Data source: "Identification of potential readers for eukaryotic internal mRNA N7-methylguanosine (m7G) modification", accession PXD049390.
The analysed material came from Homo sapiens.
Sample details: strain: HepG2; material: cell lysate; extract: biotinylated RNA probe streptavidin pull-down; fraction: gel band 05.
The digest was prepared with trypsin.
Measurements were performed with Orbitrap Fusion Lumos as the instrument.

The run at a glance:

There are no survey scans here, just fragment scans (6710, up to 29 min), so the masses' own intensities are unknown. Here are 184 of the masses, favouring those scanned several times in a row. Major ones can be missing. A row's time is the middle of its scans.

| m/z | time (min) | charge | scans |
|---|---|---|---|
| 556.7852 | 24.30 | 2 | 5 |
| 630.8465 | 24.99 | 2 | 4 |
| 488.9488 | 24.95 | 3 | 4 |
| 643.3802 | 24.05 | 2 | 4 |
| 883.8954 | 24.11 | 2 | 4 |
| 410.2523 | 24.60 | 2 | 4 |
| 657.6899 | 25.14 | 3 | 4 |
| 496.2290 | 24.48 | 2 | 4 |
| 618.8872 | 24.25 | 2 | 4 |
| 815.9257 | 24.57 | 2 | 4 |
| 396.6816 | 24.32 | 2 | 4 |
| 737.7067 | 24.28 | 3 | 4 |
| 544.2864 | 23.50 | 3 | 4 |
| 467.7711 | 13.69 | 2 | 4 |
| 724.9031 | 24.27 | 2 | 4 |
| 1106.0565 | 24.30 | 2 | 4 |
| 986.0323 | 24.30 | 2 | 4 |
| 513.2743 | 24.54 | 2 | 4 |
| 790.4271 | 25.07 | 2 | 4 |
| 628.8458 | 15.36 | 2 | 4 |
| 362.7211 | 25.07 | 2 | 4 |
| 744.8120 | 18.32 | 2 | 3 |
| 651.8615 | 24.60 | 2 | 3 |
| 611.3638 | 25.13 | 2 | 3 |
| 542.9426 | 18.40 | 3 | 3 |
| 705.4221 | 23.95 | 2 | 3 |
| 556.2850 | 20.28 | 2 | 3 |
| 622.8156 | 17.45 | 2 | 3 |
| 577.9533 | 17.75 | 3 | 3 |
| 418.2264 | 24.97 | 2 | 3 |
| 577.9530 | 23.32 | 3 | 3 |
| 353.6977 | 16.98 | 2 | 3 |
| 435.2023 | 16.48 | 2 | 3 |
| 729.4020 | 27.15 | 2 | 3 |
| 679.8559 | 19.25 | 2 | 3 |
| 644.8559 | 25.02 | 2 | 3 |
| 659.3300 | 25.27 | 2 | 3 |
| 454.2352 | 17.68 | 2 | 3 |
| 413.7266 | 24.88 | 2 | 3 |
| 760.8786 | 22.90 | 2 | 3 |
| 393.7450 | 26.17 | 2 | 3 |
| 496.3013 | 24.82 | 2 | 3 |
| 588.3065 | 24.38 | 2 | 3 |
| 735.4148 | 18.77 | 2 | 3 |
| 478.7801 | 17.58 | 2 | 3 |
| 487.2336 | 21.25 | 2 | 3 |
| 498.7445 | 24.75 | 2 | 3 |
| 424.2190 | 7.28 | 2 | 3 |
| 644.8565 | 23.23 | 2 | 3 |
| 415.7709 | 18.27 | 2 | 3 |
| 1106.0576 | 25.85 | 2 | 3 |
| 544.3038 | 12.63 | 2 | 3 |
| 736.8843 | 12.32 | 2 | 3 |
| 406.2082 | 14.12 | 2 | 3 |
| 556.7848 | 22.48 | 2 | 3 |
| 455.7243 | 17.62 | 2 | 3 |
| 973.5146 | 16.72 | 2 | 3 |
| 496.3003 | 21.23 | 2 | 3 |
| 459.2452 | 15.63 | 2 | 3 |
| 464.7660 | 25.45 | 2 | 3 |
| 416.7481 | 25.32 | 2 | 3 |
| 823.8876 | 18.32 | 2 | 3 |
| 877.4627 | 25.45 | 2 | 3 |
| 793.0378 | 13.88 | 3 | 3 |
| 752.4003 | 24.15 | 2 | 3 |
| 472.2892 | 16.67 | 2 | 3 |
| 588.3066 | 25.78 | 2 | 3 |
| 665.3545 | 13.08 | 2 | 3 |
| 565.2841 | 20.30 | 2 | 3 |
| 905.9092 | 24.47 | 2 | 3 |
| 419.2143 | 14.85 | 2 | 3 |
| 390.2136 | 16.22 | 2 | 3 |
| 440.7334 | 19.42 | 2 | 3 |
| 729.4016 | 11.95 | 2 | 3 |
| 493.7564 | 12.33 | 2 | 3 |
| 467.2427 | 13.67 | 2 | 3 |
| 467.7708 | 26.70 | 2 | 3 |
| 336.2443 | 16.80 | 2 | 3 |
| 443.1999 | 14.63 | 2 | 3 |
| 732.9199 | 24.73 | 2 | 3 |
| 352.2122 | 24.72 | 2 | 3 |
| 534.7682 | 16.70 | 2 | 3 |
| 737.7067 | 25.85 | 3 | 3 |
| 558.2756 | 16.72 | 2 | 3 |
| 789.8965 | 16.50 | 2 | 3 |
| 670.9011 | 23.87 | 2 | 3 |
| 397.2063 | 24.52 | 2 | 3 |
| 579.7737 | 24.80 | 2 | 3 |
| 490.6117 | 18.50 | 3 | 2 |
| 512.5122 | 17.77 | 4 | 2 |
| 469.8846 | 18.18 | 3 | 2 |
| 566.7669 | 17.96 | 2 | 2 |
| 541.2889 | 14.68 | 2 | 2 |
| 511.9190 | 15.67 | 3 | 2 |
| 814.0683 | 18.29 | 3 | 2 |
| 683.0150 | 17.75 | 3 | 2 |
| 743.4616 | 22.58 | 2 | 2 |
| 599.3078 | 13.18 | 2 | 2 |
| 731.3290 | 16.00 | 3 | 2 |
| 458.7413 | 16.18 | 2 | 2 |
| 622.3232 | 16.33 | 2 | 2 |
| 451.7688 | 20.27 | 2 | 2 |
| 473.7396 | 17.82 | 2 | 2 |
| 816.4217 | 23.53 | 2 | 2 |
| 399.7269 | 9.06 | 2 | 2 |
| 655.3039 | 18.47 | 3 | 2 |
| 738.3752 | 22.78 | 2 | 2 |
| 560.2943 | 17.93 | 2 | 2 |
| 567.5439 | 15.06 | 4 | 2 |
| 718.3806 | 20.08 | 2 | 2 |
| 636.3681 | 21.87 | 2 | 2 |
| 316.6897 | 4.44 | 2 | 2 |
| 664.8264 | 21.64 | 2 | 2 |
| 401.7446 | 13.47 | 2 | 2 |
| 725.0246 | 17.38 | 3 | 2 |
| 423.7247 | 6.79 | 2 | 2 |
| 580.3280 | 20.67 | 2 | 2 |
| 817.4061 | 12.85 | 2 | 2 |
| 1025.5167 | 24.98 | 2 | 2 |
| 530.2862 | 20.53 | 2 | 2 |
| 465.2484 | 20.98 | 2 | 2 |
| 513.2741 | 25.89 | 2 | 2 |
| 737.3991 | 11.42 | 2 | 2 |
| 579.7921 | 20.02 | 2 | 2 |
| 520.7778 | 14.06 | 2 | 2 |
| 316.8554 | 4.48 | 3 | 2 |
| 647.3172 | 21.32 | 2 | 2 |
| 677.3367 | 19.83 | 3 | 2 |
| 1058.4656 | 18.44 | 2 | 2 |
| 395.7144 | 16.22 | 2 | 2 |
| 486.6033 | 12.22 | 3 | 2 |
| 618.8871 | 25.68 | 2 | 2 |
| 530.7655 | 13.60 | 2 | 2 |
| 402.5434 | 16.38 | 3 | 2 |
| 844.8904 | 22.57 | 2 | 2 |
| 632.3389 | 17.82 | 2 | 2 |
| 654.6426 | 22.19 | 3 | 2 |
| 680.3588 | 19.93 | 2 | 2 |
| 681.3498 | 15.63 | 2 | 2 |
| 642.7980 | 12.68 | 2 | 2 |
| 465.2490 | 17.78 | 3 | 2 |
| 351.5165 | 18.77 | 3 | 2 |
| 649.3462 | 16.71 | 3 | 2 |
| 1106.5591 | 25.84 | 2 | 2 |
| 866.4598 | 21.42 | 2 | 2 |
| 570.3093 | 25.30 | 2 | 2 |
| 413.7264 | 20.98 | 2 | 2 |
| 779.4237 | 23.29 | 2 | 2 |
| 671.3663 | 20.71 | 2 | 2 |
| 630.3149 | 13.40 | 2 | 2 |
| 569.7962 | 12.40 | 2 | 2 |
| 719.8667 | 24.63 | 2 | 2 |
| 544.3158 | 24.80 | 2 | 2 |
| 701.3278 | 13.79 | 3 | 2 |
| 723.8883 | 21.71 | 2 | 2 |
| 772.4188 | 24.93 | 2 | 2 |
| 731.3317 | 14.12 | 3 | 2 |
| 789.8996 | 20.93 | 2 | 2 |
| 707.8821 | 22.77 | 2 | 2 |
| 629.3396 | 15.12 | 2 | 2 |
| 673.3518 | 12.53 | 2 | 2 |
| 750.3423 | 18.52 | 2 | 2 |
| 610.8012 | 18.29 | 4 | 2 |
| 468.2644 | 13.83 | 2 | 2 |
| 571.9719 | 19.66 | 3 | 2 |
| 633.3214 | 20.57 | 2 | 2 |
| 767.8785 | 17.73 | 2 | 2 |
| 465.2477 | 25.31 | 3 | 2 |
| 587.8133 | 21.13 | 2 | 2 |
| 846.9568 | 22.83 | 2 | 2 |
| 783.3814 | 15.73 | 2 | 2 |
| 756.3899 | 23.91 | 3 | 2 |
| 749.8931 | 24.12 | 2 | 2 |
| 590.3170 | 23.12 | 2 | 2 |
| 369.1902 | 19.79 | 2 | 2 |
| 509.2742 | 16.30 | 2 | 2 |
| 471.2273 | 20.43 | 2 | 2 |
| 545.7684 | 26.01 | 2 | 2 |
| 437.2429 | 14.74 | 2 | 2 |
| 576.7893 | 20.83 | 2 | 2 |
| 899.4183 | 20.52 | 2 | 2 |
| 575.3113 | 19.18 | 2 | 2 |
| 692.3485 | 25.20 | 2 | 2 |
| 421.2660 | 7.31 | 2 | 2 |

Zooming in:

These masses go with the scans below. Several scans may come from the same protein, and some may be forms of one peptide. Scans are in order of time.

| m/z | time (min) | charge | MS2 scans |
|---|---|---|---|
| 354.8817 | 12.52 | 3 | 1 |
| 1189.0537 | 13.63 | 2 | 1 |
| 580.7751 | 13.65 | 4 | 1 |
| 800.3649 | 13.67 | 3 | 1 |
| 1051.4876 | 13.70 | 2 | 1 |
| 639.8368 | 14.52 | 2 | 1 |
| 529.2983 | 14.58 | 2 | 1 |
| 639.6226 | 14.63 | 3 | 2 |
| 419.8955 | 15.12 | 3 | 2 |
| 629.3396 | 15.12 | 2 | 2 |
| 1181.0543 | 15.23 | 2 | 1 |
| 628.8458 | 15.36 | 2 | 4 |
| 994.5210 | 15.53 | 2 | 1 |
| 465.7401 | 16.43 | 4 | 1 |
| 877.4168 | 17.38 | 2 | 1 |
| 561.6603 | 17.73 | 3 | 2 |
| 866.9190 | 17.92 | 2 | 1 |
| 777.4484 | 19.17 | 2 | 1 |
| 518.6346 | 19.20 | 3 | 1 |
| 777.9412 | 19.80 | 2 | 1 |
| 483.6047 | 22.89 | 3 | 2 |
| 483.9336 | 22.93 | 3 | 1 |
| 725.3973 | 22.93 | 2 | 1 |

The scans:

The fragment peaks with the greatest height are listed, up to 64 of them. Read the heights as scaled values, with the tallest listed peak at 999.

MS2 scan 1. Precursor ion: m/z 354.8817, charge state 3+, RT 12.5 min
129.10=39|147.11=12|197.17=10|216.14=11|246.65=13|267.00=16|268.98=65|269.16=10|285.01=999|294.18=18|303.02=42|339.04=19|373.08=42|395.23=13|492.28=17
Plausible peptides:
1. KISKNPTFK [highly likely, 90%]
Annotated peaks:
* 147.11 = y1
* 294.18 = y2
* 395.23 = y3
* 492.28 = y4
* 246.65 = y4++
* 129.10 = y1-H2O

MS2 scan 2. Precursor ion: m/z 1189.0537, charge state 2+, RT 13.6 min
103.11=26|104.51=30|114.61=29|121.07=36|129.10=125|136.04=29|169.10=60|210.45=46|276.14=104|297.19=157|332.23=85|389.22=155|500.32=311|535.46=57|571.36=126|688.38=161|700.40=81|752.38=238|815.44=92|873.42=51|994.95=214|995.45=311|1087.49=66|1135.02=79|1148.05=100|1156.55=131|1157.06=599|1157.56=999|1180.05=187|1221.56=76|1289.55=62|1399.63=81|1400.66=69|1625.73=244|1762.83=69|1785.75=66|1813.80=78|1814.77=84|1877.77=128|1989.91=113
Plausible peptides:
1. M[Oxidation]KLPEHPEGGEPEDDEAPAKGK [almost certain, 99%]
Annotated peaks:
* 332.23 = y3
* 500.32 = y5
* 571.36 = y6
* 700.40 = y7
* 815.44 = y8
* 1156.55 = y11
* 1399.63 = y14
* 1625.73 = y16
* 994.95 = y19++
* 276.14 = b2
* 389.22 = b3
* 752.38 = b6
* 1221.56 = b11
* 1877.77 = b17
* 1087.49 = b20++
* 129.10 = y1-H2O
* 688.38 = b6-CH4SO
* 1813.80 = b17-CH4SO
* 1157.06 = precursor-CH4SO++
* 1180.05 = precursor-H2O++
* 169.10 = internal-AP
* 297.19 = internal-PAK
* 995.45 = y19++ M+1
* 1157.56 = precursor-CH4SO++ M+1

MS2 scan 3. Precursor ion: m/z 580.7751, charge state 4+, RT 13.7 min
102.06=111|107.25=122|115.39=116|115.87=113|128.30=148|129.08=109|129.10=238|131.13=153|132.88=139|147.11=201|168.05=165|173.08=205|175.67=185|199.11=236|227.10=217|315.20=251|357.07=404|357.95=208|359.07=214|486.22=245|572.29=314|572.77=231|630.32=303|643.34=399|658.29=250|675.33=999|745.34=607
Plausible peptides:
1. KM[Oxidation]KLPEHPEGGEPEDDEAPAK [highly likely, 90%]
Annotated peaks:
* 147.11 = y1
* 315.20 = y3
* 630.32 = y6
* 745.34 = y7
* 486.22 = y9++
* 675.33 = b12++
* 129.10 = y1-H2O
* 102.06 = imm E

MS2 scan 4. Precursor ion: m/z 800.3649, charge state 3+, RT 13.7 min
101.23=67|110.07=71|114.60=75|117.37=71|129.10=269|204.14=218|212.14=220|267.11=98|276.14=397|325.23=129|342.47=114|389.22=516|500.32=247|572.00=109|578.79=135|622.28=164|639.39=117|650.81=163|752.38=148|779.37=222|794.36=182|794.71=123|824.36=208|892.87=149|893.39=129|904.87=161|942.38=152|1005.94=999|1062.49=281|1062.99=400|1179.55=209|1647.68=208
Plausible peptides:
1. M[Oxidation]KLPEHPEGGEPEDDEAPAKGK with a sodium ion in place of a proton (+21.982 Da); the site is not settled [about even, 40%]
Annotated peaks:
* 204.14 = y2
* 500.32 = y5
* 578.79 = y11++
* 824.36 = y16++
* 1005.94 = y19++
* 1062.49 = y20++
* 276.14 = b2
* 389.22 = b3
* 752.38 = b6
* 622.28 = b11++
* 129.10 = y1-H2O
* 212.14 = b2-CH4SO
* 325.23 = b3-CH4SO
* 1179.55 = b11-CH4SO
* 794.36 = precursor-H2O+++
* 110.07 = imm H
* 1062.99 = y20++ M+1

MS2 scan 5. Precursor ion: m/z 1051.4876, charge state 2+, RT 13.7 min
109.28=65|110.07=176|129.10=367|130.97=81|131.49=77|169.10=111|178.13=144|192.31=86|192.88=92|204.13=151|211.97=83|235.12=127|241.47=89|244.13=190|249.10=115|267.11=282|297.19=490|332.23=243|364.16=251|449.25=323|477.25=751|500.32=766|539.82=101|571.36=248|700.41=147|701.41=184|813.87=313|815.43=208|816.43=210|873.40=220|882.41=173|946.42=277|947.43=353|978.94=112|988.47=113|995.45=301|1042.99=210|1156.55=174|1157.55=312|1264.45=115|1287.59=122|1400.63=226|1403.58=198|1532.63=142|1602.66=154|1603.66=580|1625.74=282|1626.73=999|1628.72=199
Compared with scan 2, this peptide measures about 275.13 Da lighter. Recurring here: that scan's y3, y5, y6, y7, y8, y11 and y16. Shifted by that mass: scan 2's b6 to 477.25 (b4 here), b11 to 946.42 (b9 here), b17 to 1602.66 (b15 here).
Plausible peptides:
1. LPEHPEGGEPEDDEAPAKGK [highly likely, 90%]
Annotated peaks:
* 204.13 = y2
* 332.23 = y3
* 500.32 = y5
* 571.36 = y6
* 700.41 = y7
* 815.43 = y8
* 1156.55 = y11
* 1625.74 = y16
* 477.25 = b4
* 946.42 = b9
* 1602.66 = b15
* 129.10 = y1-H2O
* 873.40 = y17-NH3++
* 449.25 = a4
* 1042.99 = precursor-NH3++
* 297.19 = internal-PAK
* 364.16 = internal-PEH
* 110.07 = imm H
* 816.43 = y8 M+1

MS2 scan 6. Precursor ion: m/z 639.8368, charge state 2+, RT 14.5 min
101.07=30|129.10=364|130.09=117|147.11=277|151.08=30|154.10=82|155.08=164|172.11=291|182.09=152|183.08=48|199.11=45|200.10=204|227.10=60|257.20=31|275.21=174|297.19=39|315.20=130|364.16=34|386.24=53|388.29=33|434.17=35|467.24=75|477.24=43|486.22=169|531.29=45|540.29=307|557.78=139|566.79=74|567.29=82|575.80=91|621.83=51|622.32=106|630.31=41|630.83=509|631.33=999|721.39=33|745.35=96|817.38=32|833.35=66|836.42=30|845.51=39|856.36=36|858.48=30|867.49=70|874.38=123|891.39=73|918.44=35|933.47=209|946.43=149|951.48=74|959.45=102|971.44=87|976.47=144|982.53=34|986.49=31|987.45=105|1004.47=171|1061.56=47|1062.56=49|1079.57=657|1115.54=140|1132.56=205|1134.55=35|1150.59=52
Plausible peptides:
1. QAPDNEITIKK with a sodium ion in place of a proton (+21.982 Da); the site is not settled [highly likely, 90%]
Annotated peaks:
* 147.11 = y1
* 275.21 = y2
* 388.29 = y3
* 867.49 = y7
* 982.53 = y8
* 1079.57 = y9
* 540.29 = y9++
* 200.10 = b2
* 891.39 = b8
* 1004.47 = b9
* 1132.56 = b10
* 566.79 = b10++
* 129.10 = y1-H2O
* 130.09 = y1-NH3
* 257.20 = y2-H2O
* 1061.56 = y9-H2O
* 531.29 = y9-H2O++
* 182.09 = b2-H2O
* 183.08 = b2-NH3
* 987.45 = b9-NH3
* 1115.54 = b10-NH3
* 557.78 = b10-H2O++
* 101.07 = a1
* 172.11 = a2
* 976.47 = a9
* 630.83 = precursor-H2O++
* 631.33 = precursor-NH3++
* 567.29 = b10++ M+1
* 1062.56 = y9-H2O M+1

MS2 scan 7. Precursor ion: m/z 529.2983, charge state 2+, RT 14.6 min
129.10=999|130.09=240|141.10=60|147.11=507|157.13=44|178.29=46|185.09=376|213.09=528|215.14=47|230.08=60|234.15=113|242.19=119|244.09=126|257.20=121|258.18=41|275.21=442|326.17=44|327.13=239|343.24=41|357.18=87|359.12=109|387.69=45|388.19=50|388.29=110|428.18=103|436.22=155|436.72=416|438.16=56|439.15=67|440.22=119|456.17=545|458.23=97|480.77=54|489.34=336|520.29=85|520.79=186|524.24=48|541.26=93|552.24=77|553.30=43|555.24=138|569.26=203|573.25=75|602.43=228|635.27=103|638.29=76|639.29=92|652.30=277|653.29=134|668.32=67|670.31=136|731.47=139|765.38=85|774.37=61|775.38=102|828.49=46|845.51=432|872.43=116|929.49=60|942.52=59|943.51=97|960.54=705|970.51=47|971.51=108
Relative to scan 6, the neutral mass is about 221.08 Da lighter. Shared peaks include that scan's y1, y2 and y3. Shifted by that mass: scan 6's b8 to 670.31 (b6 here).
Plausible peptides:
1. PDNEITIKK [almost certain, 99%]
Annotated peaks:
* 147.11 = y1
* 275.21 = y2
* 388.29 = y3
* 489.34 = y4
* 602.43 = y5
* 731.47 = y6
* 845.51 = y7
* 960.54 = y8
* 480.77 = y8++
* 213.09 = b2
* 327.13 = b3
* 456.17 = b4
* 569.26 = b5
* 670.31 = b6
* 129.10 = y1-H2O
* 130.09 = y1-NH3
* 257.20 = y2-H2O
* 258.18 = y2-NH3
* 942.52 = y8-H2O
* 943.51 = y8-NH3
* 438.16 = b4-H2O
* 439.15 = b4-NH3
* 552.24 = b5-NH3
* 652.30 = b6-H2O
* 765.38 = b7-H2O
* 185.09 = a2
* 428.18 = a4
* 541.26 = a5
* 520.29 = precursor-H2O++
* 520.79 = precursor-NH3++
* 215.14 = internal-IT
* 230.08 = internal-DN
* 242.19 = internal-IK
* 244.09 = internal-NE
* 343.24 = internal-TIK
* 357.18 = internal-NEI
* 359.12 = internal-DNE
* 458.23 = internal-NEIT

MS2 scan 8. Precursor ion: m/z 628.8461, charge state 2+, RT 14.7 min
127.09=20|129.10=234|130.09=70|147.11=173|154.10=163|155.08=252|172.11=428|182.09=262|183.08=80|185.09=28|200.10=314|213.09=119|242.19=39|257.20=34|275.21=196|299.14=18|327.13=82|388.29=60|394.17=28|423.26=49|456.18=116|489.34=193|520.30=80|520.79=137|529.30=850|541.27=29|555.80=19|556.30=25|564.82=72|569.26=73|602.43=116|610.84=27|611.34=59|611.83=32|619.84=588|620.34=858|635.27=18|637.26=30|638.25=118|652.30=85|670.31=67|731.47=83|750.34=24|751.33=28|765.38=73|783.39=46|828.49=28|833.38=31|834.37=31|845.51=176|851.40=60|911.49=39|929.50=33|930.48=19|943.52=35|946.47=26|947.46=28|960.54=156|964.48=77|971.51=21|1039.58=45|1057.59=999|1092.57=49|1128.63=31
Against scan 6, the neutral mass is about 21.98 Da lighter. The peaks in common include that scan's b2, y1, y2 and y3. Moved by the same mass, divided by the ion's charge: that scan's b10++ to 555.80, y7 to 845.51, y8 to 960.54, y9 to 1057.59, y9++ to 529.30.
Plausible peptides:
1. QAPDNEITIKK [almost certain, 99%]
Annotated peaks:
* 147.11 = y1
* 275.21 = y2
* 388.29 = y3
* 489.34 = y4
* 602.43 = y5
* 731.47 = y6
* 845.51 = y7
* 423.26 = y7++
* 960.54 = y8
* 1057.59 = y9
* 529.30 = y9++
* 1128.63 = y10
* 564.82 = y10++
* 200.10 = b2
* 555.80 = b10++
* 129.10 = y1-H2O
* 130.09 = y1-NH3
* 257.20 = y2-H2O
* 828.49 = y7-NH3
* 943.52 = y8-NH3
* 1039.58 = y9-H2O
* 520.30 = y9-H2O++
* 520.79 = y9-NH3++
* 556.30 = y10-NH3++
* 182.09 = b2-H2O
* 183.08 = b2-NH3
* 394.17 = b4-H2O
* 637.26 = b6-H2O
* 638.25 = b6-NH3
* 750.34 = b7-H2O
* 751.33 = b7-NH3
* 851.40 = b8-H2O
* 964.48 = b9-H2O
* 1092.57 = b10-H2O
* 172.11 = a2
* 619.84 = precursor-H2O++
* 620.34 = precursor-NH3++
* 185.09 = internal-PD-CO
* 213.09 = internal-PD
* 242.19 = internal-IK
* 327.13 = internal-PDN
* 456.18 = internal-PDNE
* 569.26 = internal-PDNEI
* 670.31 = internal-PDNEIT

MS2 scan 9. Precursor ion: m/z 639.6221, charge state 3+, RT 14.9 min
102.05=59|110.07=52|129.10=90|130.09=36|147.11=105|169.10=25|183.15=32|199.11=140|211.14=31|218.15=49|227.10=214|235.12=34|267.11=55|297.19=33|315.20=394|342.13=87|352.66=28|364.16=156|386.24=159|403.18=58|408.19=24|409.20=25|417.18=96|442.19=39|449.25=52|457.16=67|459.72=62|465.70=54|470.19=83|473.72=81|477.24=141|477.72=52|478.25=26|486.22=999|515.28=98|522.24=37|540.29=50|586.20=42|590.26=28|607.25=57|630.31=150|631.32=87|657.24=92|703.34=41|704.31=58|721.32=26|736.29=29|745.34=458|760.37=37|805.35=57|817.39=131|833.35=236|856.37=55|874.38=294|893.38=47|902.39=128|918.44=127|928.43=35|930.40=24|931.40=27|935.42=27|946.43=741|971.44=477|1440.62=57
Compared with scan 5, the neutral mass is about 185.12 Da lighter. Recurring here: scan 5's b9. Shifted by that mass: that scan's y3 to 147.11 (y1 here), y5 to 315.20 (y3 here), y6 to 386.24 (y4 here), y7 to 515.28 (y5 here), y8 to 630.31 (y6 here).
Plausible peptides:
1. LPEHPEGGEPEDDEAPAK [almost certain, 99%]
Annotated peaks:
* 147.11 = y1
* 218.15 = y2
* 315.20 = y3
* 386.24 = y4
* 515.28 = y5
* 630.31 = y6
* 745.34 = y7
* 874.38 = y8
* 971.44 = y9
* 486.22 = y9++
* 1440.62 = y14
* 902.39 = y17++
* 211.14 = b2
* 703.34 = b6
* 760.37 = b7
* 817.39 = b8
* 409.20 = b8++
* 946.43 = b9
* 473.72 = b9++
* 522.24 = b10++
* 129.10 = y1-H2O
* 130.09 = y1-NH3
* 297.19 = y3-H2O
* 364.16 = y7-H2O++
* 856.37 = y8-H2O
* 893.38 = y17-H2O++
* 183.15 = a2
* 918.44 = a9
* 169.10 = internal-AP
* 199.11 = internal-PE-CO
* 227.10 = internal-PE
* 235.12 = internal-HP
* 267.11 = internal-EH
* 342.13 = internal-PED
* 457.16 = internal-PEDD
* 470.19 = internal-PEGGE
* 586.20 = internal-PEDDE
* 590.26 = internal-PEHPE
* 657.24 = internal-PEDDEA
* 102.05 = imm E
* 110.07 = imm H

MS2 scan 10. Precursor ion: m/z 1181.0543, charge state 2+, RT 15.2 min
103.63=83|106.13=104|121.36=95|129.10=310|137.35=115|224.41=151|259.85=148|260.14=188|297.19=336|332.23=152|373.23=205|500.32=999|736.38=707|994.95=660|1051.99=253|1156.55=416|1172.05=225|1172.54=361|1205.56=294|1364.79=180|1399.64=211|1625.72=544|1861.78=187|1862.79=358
Relative to scan 2, the neutral mass is about 16.00 Da lighter. Recurring here: scan 2's y3, y5, y11, y14, y16 and y19++. Moved by the same mass: scan 2's b2 to 260.14, b3 to 373.23, b6 to 736.38, b11 to 1205.56, b17 to 1861.78.
Plausible peptides:
1. MKLPEHPEGGEPEDDEAPAKGK [highly likely, 90%]
Annotated peaks:
* 332.23 = y3
* 500.32 = y5
* 1156.55 = y11
* 1399.64 = y14
* 1625.72 = y16
* 994.95 = y19++
* 260.14 = b2
* 373.23 = b3
* 736.38 = b6
* 1205.56 = b11
* 1861.78 = b17
* 129.10 = y1-H2O
* 1172.05 = precursor-H2O++
* 1172.54 = precursor-NH3++
* 297.19 = internal-PAK
* 1862.79 = b17 M+1

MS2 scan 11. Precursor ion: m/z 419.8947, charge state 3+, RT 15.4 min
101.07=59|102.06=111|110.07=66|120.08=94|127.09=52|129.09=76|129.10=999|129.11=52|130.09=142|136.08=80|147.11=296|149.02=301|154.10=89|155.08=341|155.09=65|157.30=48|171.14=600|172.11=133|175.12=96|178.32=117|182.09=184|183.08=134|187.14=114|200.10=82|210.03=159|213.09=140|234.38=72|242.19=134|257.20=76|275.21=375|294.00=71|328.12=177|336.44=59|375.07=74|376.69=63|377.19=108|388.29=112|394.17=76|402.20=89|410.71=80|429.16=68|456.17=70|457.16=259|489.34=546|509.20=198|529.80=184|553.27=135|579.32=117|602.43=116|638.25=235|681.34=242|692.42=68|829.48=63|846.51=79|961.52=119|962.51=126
Against scan 8, the neutral mass is about 0.98 Da heavier. Shared peaks include scan 8's b2, y1, y2, y3, y4 and y5. Shifted by that mass, divided by the ion's charge: that scan's y7 to 846.51, y8 to 961.52, y9++ to 529.80.
Plausible peptides:
1. QAPDN[Deamidated]EITIKK [highly likely, 95%]
Annotated peaks:
* 147.11 = y1
* 275.21 = y2
* 388.29 = y3
* 489.34 = y4
* 602.43 = y5
* 846.51 = y7
* 961.52 = y8
* 529.80 = y9++
* 200.10 = b2
* 129.10 = y1-H2O
* 130.09 = y1-NH3
* 257.20 = y2-H2O
* 182.09 = b2-H2O
* 183.08 = b2-NH3
* 394.17 = b4-H2O
* 509.20 = b5-H2O
* 638.25 = b6-H2O
* 101.07 = a1
* 172.11 = a2
* 328.12 = internal-PDN[Deamidated]
* 457.16 = internal-PDN[Deamidated]E
* 102.06 = imm E

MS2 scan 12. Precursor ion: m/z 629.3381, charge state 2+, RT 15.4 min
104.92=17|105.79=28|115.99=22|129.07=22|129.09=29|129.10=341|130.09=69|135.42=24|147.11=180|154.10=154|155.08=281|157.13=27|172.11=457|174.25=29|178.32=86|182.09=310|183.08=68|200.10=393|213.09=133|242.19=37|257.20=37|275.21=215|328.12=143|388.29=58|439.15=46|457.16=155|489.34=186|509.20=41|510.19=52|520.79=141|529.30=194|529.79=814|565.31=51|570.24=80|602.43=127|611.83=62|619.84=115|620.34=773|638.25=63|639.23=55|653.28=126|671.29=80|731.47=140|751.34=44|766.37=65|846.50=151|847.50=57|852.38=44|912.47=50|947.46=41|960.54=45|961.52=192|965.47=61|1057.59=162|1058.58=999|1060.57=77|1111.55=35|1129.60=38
Same neutral mass as scan 11, in a different charge state and at about the same time. Shared peaks include scan 11's y1, y2, y3, y4, y5, y7, y8 and y9++.
Plausible peptides:
1. QAPDN[Deamidated]EITIKK [almost certain, 99%]
Annotated peaks:
* 147.11 = y1
* 275.21 = y2
* 388.29 = y3
* 489.34 = y4
* 602.43 = y5
* 731.47 = y6
* 846.50 = y7
* 961.52 = y8
* 1058.58 = y9
* 529.79 = y9++
* 1129.60 = y10
* 565.31 = y10++
* 200.10 = b2
* 1111.55 = b10
* 129.10 = y1-H2O
* 130.09 = y1-NH3
* 257.20 = y2-H2O
* 520.79 = y9-H2O++
* 182.09 = b2-H2O
* 183.08 = b2-NH3
* 509.20 = b5-H2O
* 638.25 = b6-H2O
* 639.23 = b6-NH3
* 751.34 = b7-H2O
* 852.38 = b8-H2O
* 965.47 = b9-H2O
* 172.11 = a2
* 620.34 = precursor-H2O++
* 213.09 = internal-PD
* 242.19 = internal-IK
* 328.12 = internal-PDN[Deamidated]
* 457.16 = internal-PDN[Deamidated]E
* 570.24 = internal-PDN[Deamidated]EI
* 671.29 = internal-PDN[Deamidated]EIT

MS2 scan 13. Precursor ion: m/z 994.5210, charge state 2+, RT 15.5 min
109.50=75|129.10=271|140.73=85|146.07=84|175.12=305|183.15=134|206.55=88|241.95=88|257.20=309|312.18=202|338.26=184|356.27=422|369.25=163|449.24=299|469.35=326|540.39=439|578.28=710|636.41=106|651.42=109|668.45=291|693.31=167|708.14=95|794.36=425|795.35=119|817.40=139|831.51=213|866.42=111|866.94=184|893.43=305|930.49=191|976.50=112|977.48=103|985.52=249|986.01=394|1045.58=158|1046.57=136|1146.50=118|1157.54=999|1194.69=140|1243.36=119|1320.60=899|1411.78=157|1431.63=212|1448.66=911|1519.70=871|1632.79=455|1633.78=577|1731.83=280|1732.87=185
Plausible peptides:
1. KKVLAQYYTVTDEHHR [almost certain, 99%]
Annotated peaks:
* 175.12 = y1
* 312.18 = y2
* 449.24 = y3
* 578.28 = y4
* 693.31 = y5
* 794.36 = y6
* 893.43 = y7
* 1157.54 = y9
* 1320.60 = y10
* 1448.66 = y11
* 1519.70 = y12
* 1632.79 = y13
* 1731.83 = y14
* 866.42 = y14++
* 930.49 = y15++
* 257.20 = b2
* 356.27 = b3
* 469.35 = b4
* 540.39 = b5
* 668.45 = b6
* 831.51 = b7
* 1194.69 = b10
* 1431.63 = y11-NH3
* 338.26 = b3-H2O
* 651.42 = b6-NH3
* 985.52 = precursor-H2O++
* 986.01 = precursor-NH3++
* 1633.78 = y13 M+1

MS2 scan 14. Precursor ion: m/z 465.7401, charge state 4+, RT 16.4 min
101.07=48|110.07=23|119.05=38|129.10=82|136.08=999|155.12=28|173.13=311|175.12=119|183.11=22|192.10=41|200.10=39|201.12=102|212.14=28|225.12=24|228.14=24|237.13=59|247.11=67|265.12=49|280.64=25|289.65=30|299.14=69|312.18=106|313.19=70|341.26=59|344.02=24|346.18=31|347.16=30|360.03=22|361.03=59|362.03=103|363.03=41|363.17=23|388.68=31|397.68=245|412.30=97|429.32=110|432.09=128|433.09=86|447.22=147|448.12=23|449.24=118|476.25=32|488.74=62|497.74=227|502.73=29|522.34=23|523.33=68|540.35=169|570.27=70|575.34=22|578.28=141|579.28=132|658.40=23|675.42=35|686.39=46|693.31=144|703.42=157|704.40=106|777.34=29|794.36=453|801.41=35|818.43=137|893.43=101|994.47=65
Against scan 13, the neutral mass is about 128.10 Da lighter. Recurring here: that scan's y1, y2, y3, y4, y5, y6 and y7. Moved by the same mass: that scan's b4 to 341.26 (b3 here), b5 to 412.30 (b4 here), b6 to 540.35 (b5 here), b7 to 703.42 (b6 here).
Plausible peptides:
1. KVLAQYYTVTDEHHR [almost certain, 99%]
Annotated peaks:
* 175.12 = y1
* 312.18 = y2
* 449.24 = y3
* 225.12 = y3++
* 578.28 = y4
* 289.65 = y4++
* 693.31 = y5
* 347.16 = y5++
* 794.36 = y6
* 397.68 = y6++
* 893.43 = y7
* 447.22 = y7++
* 994.47 = y8
* 497.74 = y8++
* 579.28 = y9++
* 341.26 = b3
* 412.30 = b4
* 540.35 = b5
* 703.42 = b6
* 280.64 = y4-H2O++
* 388.68 = y6-H2O++
* 488.74 = y8-H2O++
* 570.27 = y9-H2O++
* 522.34 = b5-H2O
* 523.33 = b5-NH3
* 686.39 = b6-NH3
* 675.42 = a6
* 173.13 = internal-TV-CO
* 183.11 = internal-TV-H2O
* 200.10 = internal-AQ
* 201.12 = internal-TV
* 237.13 = internal-YT-CO
* 247.11 = internal-YT-H2O
* 265.12 = internal-YT
* 313.19 = internal-LAQ
* 363.17 = internal-AQY
* 476.25 = internal-LAQY
* 101.07 = imm Q
* 110.07 = imm H
* 136.08 = imm Y

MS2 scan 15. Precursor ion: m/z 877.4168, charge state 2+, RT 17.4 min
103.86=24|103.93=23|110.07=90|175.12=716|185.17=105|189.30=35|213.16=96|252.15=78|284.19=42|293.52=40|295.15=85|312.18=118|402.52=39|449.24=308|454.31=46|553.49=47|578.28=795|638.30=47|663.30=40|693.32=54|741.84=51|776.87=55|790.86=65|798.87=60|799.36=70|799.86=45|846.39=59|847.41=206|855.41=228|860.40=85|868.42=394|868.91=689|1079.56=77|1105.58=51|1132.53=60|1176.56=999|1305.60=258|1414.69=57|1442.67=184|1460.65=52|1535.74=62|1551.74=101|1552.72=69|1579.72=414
Plausible peptides: unassigned

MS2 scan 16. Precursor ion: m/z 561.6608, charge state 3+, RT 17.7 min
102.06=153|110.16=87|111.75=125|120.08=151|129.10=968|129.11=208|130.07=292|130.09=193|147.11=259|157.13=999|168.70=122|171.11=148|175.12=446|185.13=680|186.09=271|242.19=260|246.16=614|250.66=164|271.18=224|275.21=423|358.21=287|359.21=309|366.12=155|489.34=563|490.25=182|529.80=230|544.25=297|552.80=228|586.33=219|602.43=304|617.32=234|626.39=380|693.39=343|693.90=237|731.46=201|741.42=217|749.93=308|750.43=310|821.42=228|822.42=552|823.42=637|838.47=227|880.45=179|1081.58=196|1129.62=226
Compared with scan 11, this peptide measures about 425.30 Da heavier. The peaks in common include that scan's y1, y2, y4 and y5.
Plausible peptides:
1. AILKQ[Deamidated]APDNEITIKK [about even, 55%]
2. AILKQAPDN[Deamidated]EITIKK [less likely, 30%]
Annotated peaks (first sequence):
* 147.11 = y1
* 275.21 = y2
* 489.34 = y4
* 602.43 = y5
* 731.46 = y6
* 693.39 = y12++
* 749.93 = y13++
* 185.13 = b2
* 626.39 = b6
* 838.47 = b8
* 129.10 = y1-H2O
* 130.09 = y1-NH3
* 741.42 = y13-NH3++
* 157.13 = a2
* 102.06 = imm E
* 750.43 = y13++ M+1

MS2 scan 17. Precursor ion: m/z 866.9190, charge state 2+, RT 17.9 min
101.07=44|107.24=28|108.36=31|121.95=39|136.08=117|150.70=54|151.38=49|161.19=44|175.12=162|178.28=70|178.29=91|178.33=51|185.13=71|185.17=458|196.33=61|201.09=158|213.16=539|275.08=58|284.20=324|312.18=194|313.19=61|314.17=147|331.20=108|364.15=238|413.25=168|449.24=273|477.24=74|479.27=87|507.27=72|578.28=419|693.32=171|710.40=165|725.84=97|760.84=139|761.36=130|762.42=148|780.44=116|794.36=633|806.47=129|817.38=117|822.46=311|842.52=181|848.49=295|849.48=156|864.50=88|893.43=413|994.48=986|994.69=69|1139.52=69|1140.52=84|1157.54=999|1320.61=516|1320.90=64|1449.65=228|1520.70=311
Relative to scan 14, the neutral mass is about 127.11 Da lighter. Recurring here: that scan's y1, y2, y3, y4, y5, y6, y7 and y8. Shifted by that mass: that scan's b5 to 413.25 (b4 here).
Plausible peptides:
1. VLAQ[Deamidated]YYTVTDEHHR [almost certain, 99%]
Annotated peaks:
* 175.12 = y1
* 312.18 = y2
* 449.24 = y3
* 578.28 = y4
* 693.32 = y5
* 794.36 = y6
* 893.43 = y7
* 994.48 = y8
* 1157.54 = y9
* 1320.61 = y10
* 1449.65 = y11
* 1520.70 = y12
* 760.84 = y12++
* 817.38 = y13++
* 213.16 = b2
* 284.20 = b3
* 413.25 = b4
* 1140.52 = y9-NH3
* 185.17 = a2
* 185.13 = internal-LA
* 201.09 = internal-AQ[Deamidated]
* 314.17 = internal-LAQ[Deamidated]
* 364.15 = internal-AQ[Deamidated]Y
* 477.24 = internal-LAQ[Deamidated]Y
* 136.08 = imm Y

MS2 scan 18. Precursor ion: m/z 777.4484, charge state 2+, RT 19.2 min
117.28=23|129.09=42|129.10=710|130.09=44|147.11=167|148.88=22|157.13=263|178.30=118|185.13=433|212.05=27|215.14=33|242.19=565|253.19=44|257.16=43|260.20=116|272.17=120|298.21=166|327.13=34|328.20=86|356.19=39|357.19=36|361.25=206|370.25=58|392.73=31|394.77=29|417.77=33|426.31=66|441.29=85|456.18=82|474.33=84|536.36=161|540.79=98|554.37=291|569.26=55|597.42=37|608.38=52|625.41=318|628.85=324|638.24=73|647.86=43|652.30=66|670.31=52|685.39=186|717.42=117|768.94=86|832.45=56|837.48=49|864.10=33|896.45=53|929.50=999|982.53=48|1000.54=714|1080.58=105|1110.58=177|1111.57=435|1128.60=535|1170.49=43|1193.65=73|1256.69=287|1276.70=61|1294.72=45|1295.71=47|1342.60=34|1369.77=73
Plausible peptides:
1. AILKQAPDNEITIK [almost certain, 99%]
Annotated peaks:
* 147.11 = y1
* 260.20 = y2
* 361.25 = y3
* 474.33 = y4
* 717.42 = y6
* 832.45 = y7
* 929.50 = y8
* 1000.54 = y9
* 1128.60 = y10
* 1256.69 = y11
* 628.85 = y11++
* 1369.77 = y12
* 685.39 = y12++
* 185.13 = b2
* 298.21 = b3
* 426.31 = b4
* 554.37 = b5
* 625.41 = b6
* 837.48 = b8
* 1080.58 = b10
* 540.79 = b10++
* 1193.65 = b11
* 1294.72 = b12
* 647.86 = b12++
* 129.10 = y1-H2O
* 130.09 = y1-NH3
* 242.19 = y2-H2O
* 982.53 = y9-H2O
* 1110.58 = y10-H2O
* 1111.57 = y10-NH3
* 536.36 = b5-H2O
* 608.38 = b6-NH3
* 1276.70 = b12-H2O
* 157.13 = a2
* 597.42 = a6
* 768.94 = precursor-NH3++
* 215.14 = internal-IT
* 257.16 = internal-KQ
* 327.13 = internal-PDN
* 328.20 = internal-KQA
* 370.25 = internal-LKQ
* 441.29 = internal-LKQA
* 456.18 = internal-PDNE
* 569.26 = internal-PDNEI
* 670.31 = internal-PDNEIT
* 1295.71 = b12 M+1

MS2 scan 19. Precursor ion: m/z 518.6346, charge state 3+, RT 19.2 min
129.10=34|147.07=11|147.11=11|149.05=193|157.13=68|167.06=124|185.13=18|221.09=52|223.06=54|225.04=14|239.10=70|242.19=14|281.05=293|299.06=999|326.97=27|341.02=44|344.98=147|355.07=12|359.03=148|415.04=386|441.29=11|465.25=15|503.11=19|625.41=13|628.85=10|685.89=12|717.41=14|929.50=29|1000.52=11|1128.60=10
Same neutral mass as scan 18, in a different charge state and at about the same time. Shared peaks include that scan's b2, b6, y1, y6, y8, y9, y10 and y11++.
Plausible peptides:
1. AILKQAPDNEITIK [highly likely, 90%]
Annotated peaks:
* 147.11 = y1
* 717.41 = y6
* 929.50 = y8
* 465.25 = y8++
* 1000.52 = y9
* 1128.60 = y10
* 628.85 = y11++
* 185.13 = b2
* 625.41 = b6
* 129.10 = y1-H2O
* 242.19 = y2-H2O
* 157.13 = a2

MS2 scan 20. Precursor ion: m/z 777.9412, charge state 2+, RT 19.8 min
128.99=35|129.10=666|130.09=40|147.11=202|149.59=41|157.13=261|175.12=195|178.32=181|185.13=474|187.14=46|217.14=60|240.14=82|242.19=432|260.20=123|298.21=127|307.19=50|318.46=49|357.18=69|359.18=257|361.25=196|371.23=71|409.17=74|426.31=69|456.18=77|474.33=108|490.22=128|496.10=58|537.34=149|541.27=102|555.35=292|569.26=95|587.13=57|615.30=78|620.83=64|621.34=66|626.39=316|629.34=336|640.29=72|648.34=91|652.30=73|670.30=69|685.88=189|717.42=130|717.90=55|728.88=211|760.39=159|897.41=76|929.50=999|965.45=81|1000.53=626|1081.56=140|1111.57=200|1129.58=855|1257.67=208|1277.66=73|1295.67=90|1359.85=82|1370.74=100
Compared with scan 18, this peptide measures about 0.99 Da heavier. Shared peaks include scan 18's b4, y1, y2, y3, y4, y6, y8 and y9. Shifted by that mass, divided by the ion's charge: scan 18's b5 to 555.35, b6 to 626.39, b10 to 1081.56, b12++ to 648.34, y10 to 1129.58.
Plausible peptides:
1. AILKQ[Deamidated]APDNEITIK [almost certain, 99%]
Annotated peaks:
* 147.11 = y1
* 260.20 = y2
* 361.25 = y3
* 474.33 = y4
* 717.42 = y6
* 929.50 = y8
* 1000.53 = y9
* 1129.58 = y10
* 1257.67 = y11
* 629.34 = y11++
* 1370.74 = y12
* 685.88 = y12++
* 185.13 = b2
* 298.21 = b3
* 426.31 = b4
* 555.35 = b5
* 626.39 = b6
* 1081.56 = b10
* 1295.67 = b12
* 648.34 = b12++
* 129.10 = y1-H2O
* 130.09 = y1-NH3
* 242.19 = y2-H2O
* 1111.57 = y10-H2O
* 620.83 = y11-NH3++
* 537.34 = b5-H2O
* 1277.66 = b12-H2O
* 157.13 = a2
* 357.18 = internal-NEI
* 371.23 = internal-LKQ[Deamidated]
* 456.18 = internal-PDNE
* 569.26 = internal-PDNEI

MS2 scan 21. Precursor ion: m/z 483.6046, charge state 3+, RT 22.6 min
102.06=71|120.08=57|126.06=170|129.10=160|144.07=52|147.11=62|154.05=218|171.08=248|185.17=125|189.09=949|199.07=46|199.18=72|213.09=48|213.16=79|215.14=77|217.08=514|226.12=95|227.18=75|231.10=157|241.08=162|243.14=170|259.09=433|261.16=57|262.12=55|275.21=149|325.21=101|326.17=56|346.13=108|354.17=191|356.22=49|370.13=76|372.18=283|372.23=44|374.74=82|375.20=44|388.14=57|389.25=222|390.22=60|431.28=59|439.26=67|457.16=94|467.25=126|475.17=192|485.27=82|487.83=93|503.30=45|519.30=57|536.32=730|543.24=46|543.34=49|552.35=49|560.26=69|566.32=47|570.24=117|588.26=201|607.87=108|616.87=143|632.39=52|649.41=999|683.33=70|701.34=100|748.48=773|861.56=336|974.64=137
Plausible peptides:
1. SEEELLVIFNKK [almost certain, 99%]
Annotated peaks:
* 147.11 = y1
* 275.21 = y2
* 389.25 = y3
* 536.32 = y4
* 649.41 = y5
* 325.21 = y5++
* 748.48 = y6
* 374.74 = y6++
* 861.56 = y7
* 431.28 = y7++
* 974.64 = y8
* 487.83 = y8++
* 552.35 = y9++
* 616.87 = y10++
* 217.08 = b2
* 346.13 = b3
* 475.17 = b4
* 588.26 = b5
* 701.34 = b6
* 129.10 = y1-H2O
* 372.23 = y3-NH3
* 519.30 = y4-NH3
* 632.39 = y5-NH3
* 543.34 = y9-H2O++
* 607.87 = y10-H2O++
* 199.07 = b2-H2O
* 457.16 = b4-H2O
* 570.24 = b5-H2O
* 683.33 = b6-H2O
* 189.09 = a2
* 560.26 = a5
* 185.17 = internal-LV-CO
* 199.18 = internal-LL-CO
* 213.16 = internal-LV
* 227.18 = internal-LL
* 231.10 = internal-EE-CO
* 241.08 = internal-EE-H2O
* 259.09 = internal-EE
* 261.16 = internal-IF
* 262.12 = internal-FN
* 354.17 = internal-EEL-H2O
* 356.22 = internal-ELL
* 370.13 = internal-EEE-H2O
* 372.18 = internal-EEL
* 375.20 = internal-IFN
* 388.14 = internal-EEE
* 390.22 = internal-FNK
* 485.27 = internal-EELL
* 503.30 = internal-IFNK
* 102.06 = imm E
* 120.08 = imm F

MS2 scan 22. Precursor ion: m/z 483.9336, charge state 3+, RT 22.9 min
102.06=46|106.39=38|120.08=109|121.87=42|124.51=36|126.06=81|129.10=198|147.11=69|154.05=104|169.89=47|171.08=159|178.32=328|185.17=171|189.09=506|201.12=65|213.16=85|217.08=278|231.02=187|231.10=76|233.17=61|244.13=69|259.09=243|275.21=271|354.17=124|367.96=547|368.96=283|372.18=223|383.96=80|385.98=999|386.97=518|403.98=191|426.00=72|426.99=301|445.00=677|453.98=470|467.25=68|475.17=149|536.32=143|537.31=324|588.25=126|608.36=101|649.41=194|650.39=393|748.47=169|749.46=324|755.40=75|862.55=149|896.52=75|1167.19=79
Compared with scan 21, the neutral mass is about 0.99 Da heavier. Recurring here: scan 21's b2, b4, b5, y1 and y2. Moved by the same mass: scan 21's y4 to 537.31, y5 to 650.39, y6 to 749.46, y7 to 862.55.
Plausible peptides:
1. SEEELLVIFN[Deamidated]KK [highly likely, 95%]
Annotated peaks:
* 147.11 = y1
* 275.21 = y2
* 537.31 = y4
* 650.39 = y5
* 749.46 = y6
* 862.55 = y7
* 217.08 = b2
* 475.17 = b4
* 588.25 = b5
* 129.10 = y1-H2O
* 608.36 = y10-H2O++
* 189.09 = a2
* 354.17 = internal-EEL-H2O
* 372.18 = internal-EEL
* 102.06 = imm E
* 120.08 = imm F

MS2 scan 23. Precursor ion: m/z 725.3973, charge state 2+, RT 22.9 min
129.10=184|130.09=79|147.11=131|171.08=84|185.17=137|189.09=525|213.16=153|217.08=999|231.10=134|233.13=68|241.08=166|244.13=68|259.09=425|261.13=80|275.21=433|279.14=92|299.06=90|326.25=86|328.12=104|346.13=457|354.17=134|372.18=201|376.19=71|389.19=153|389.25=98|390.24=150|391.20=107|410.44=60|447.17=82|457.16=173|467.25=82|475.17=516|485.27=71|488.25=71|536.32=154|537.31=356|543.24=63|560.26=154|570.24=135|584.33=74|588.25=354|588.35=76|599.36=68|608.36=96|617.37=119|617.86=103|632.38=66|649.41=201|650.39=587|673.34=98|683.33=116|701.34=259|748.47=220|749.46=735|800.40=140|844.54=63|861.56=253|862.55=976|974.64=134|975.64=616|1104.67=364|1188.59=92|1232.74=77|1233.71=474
Same neutral mass as scan 22, in a different charge state and at about the same time. The peaks in common include scan 22's b4, b5, y1, y2, y4, y5, y6 and y7.
Plausible peptides:
1. SEEELLVIFN[Deamidated]KK [almost certain, 99%]
Annotated peaks:
* 147.11 = y1
* 275.21 = y2
* 390.24 = y3
* 537.31 = y4
* 650.39 = y5
* 749.46 = y6
* 862.55 = y7
* 975.64 = y8
* 1104.67 = y9
* 1233.71 = y10
* 617.37 = y10++
* 217.08 = b2
* 346.13 = b3
* 475.17 = b4
* 588.25 = b5
* 701.34 = b6
* 800.40 = b7
* 129.10 = y1-H2O
* 130.09 = y1-NH3
* 608.36 = y10-H2O++
* 328.12 = b3-H2O
* 457.16 = b4-H2O
* 570.24 = b5-H2O
* 683.33 = b6-H2O
* 189.09 = a2
* 447.17 = a4
* 560.26 = a5
* 673.34 = a6
* 185.17 = internal-LV-CO
* 213.16 = internal-LV
* 231.10 = internal-EE-CO
* 241.08 = internal-EE-H2O
* 244.13 = internal-N[Deamidated]K
* 259.09 = internal-EE
* 326.25 = internal-LLV
* 354.17 = internal-EEL-H2O
* 372.18 = internal-EEL
* 376.19 = internal-IFN[Deamidated]
* 391.20 = internal-FN[Deamidated]K
* 485.27 = internal-EELL

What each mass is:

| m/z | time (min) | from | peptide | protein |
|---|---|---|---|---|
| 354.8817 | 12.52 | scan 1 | KISKNPTFK | LYAR |
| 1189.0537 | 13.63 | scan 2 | M[Oxidation]KLPEHPEGGEPEDDEAPAKGK | LYAR |
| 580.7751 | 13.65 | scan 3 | KM[Oxidation]KLPEHPEGGEPEDDEAPAK | LYAR |
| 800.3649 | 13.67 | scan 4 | M[Oxidation]KLPEHPEGGEPEDDEAPAKGK + a sodium ion in place of a proton (+21.982 Da) (site open) (only a guess) | LYAR, if the peptide is right |
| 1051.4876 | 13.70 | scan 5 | LPEHPEGGEPEDDEAPAKGK | LYAR |
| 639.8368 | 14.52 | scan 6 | QAPDNEITIKK plus a sodium ion in place of a proton (+21.982 Da), site not determined | LYAR |
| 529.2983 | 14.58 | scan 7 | PDNEITIKK | LYAR |
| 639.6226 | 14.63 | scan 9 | LPEHPEGGEPEDDEAPAK | LYAR |
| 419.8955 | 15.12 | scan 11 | QAPDN[Deamidated]EITIKK | LYAR |
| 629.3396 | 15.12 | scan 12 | QAPDN[Deamidated]EITIKK | LYAR |
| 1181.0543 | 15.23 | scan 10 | MKLPEHPEGGEPEDDEAPAKGK | LYAR |
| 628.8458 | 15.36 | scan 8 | QAPDNEITIKK | LYAR |
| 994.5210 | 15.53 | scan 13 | KKVLAQYYTVTDEHHR | LYAR |
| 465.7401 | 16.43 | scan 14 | KVLAQYYTVTDEHHR | LYAR |
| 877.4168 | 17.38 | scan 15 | unlabelled | - |
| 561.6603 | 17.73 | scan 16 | AILKQ[Deamidated]APDNEITIKK (site uncertain) | LYAR |
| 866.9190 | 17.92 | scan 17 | VLAQ[Deamidated]YYTVTDEHHR | LYAR |
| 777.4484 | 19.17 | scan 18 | AILKQAPDNEITIK | LYAR |
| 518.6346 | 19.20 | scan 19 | AILKQAPDNEITIK | LYAR |
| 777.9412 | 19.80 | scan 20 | AILKQ[Deamidated]APDNEITIK | LYAR |
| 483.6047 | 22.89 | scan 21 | SEEELLVIFNKK | LYAR |
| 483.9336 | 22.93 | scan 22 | SEEELLVIFN[Deamidated]KK | LYAR |
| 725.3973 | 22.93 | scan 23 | SEEELLVIFN[Deamidated]KK | LYAR |

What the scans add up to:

- Scans 1, 2, 3, 5, 6, 7, 8, 9, 10, 11, 12, 13, 14, 16, 17, 18, 19, 20, 21, 22 and 23: 13 peptides of Cell growth-regulating nucleolar protein (LYAR, Q9NX58). These scans cover residues 286-308, 317-331 and 334-369 of its 379 residues. Scan 4 may belong here too.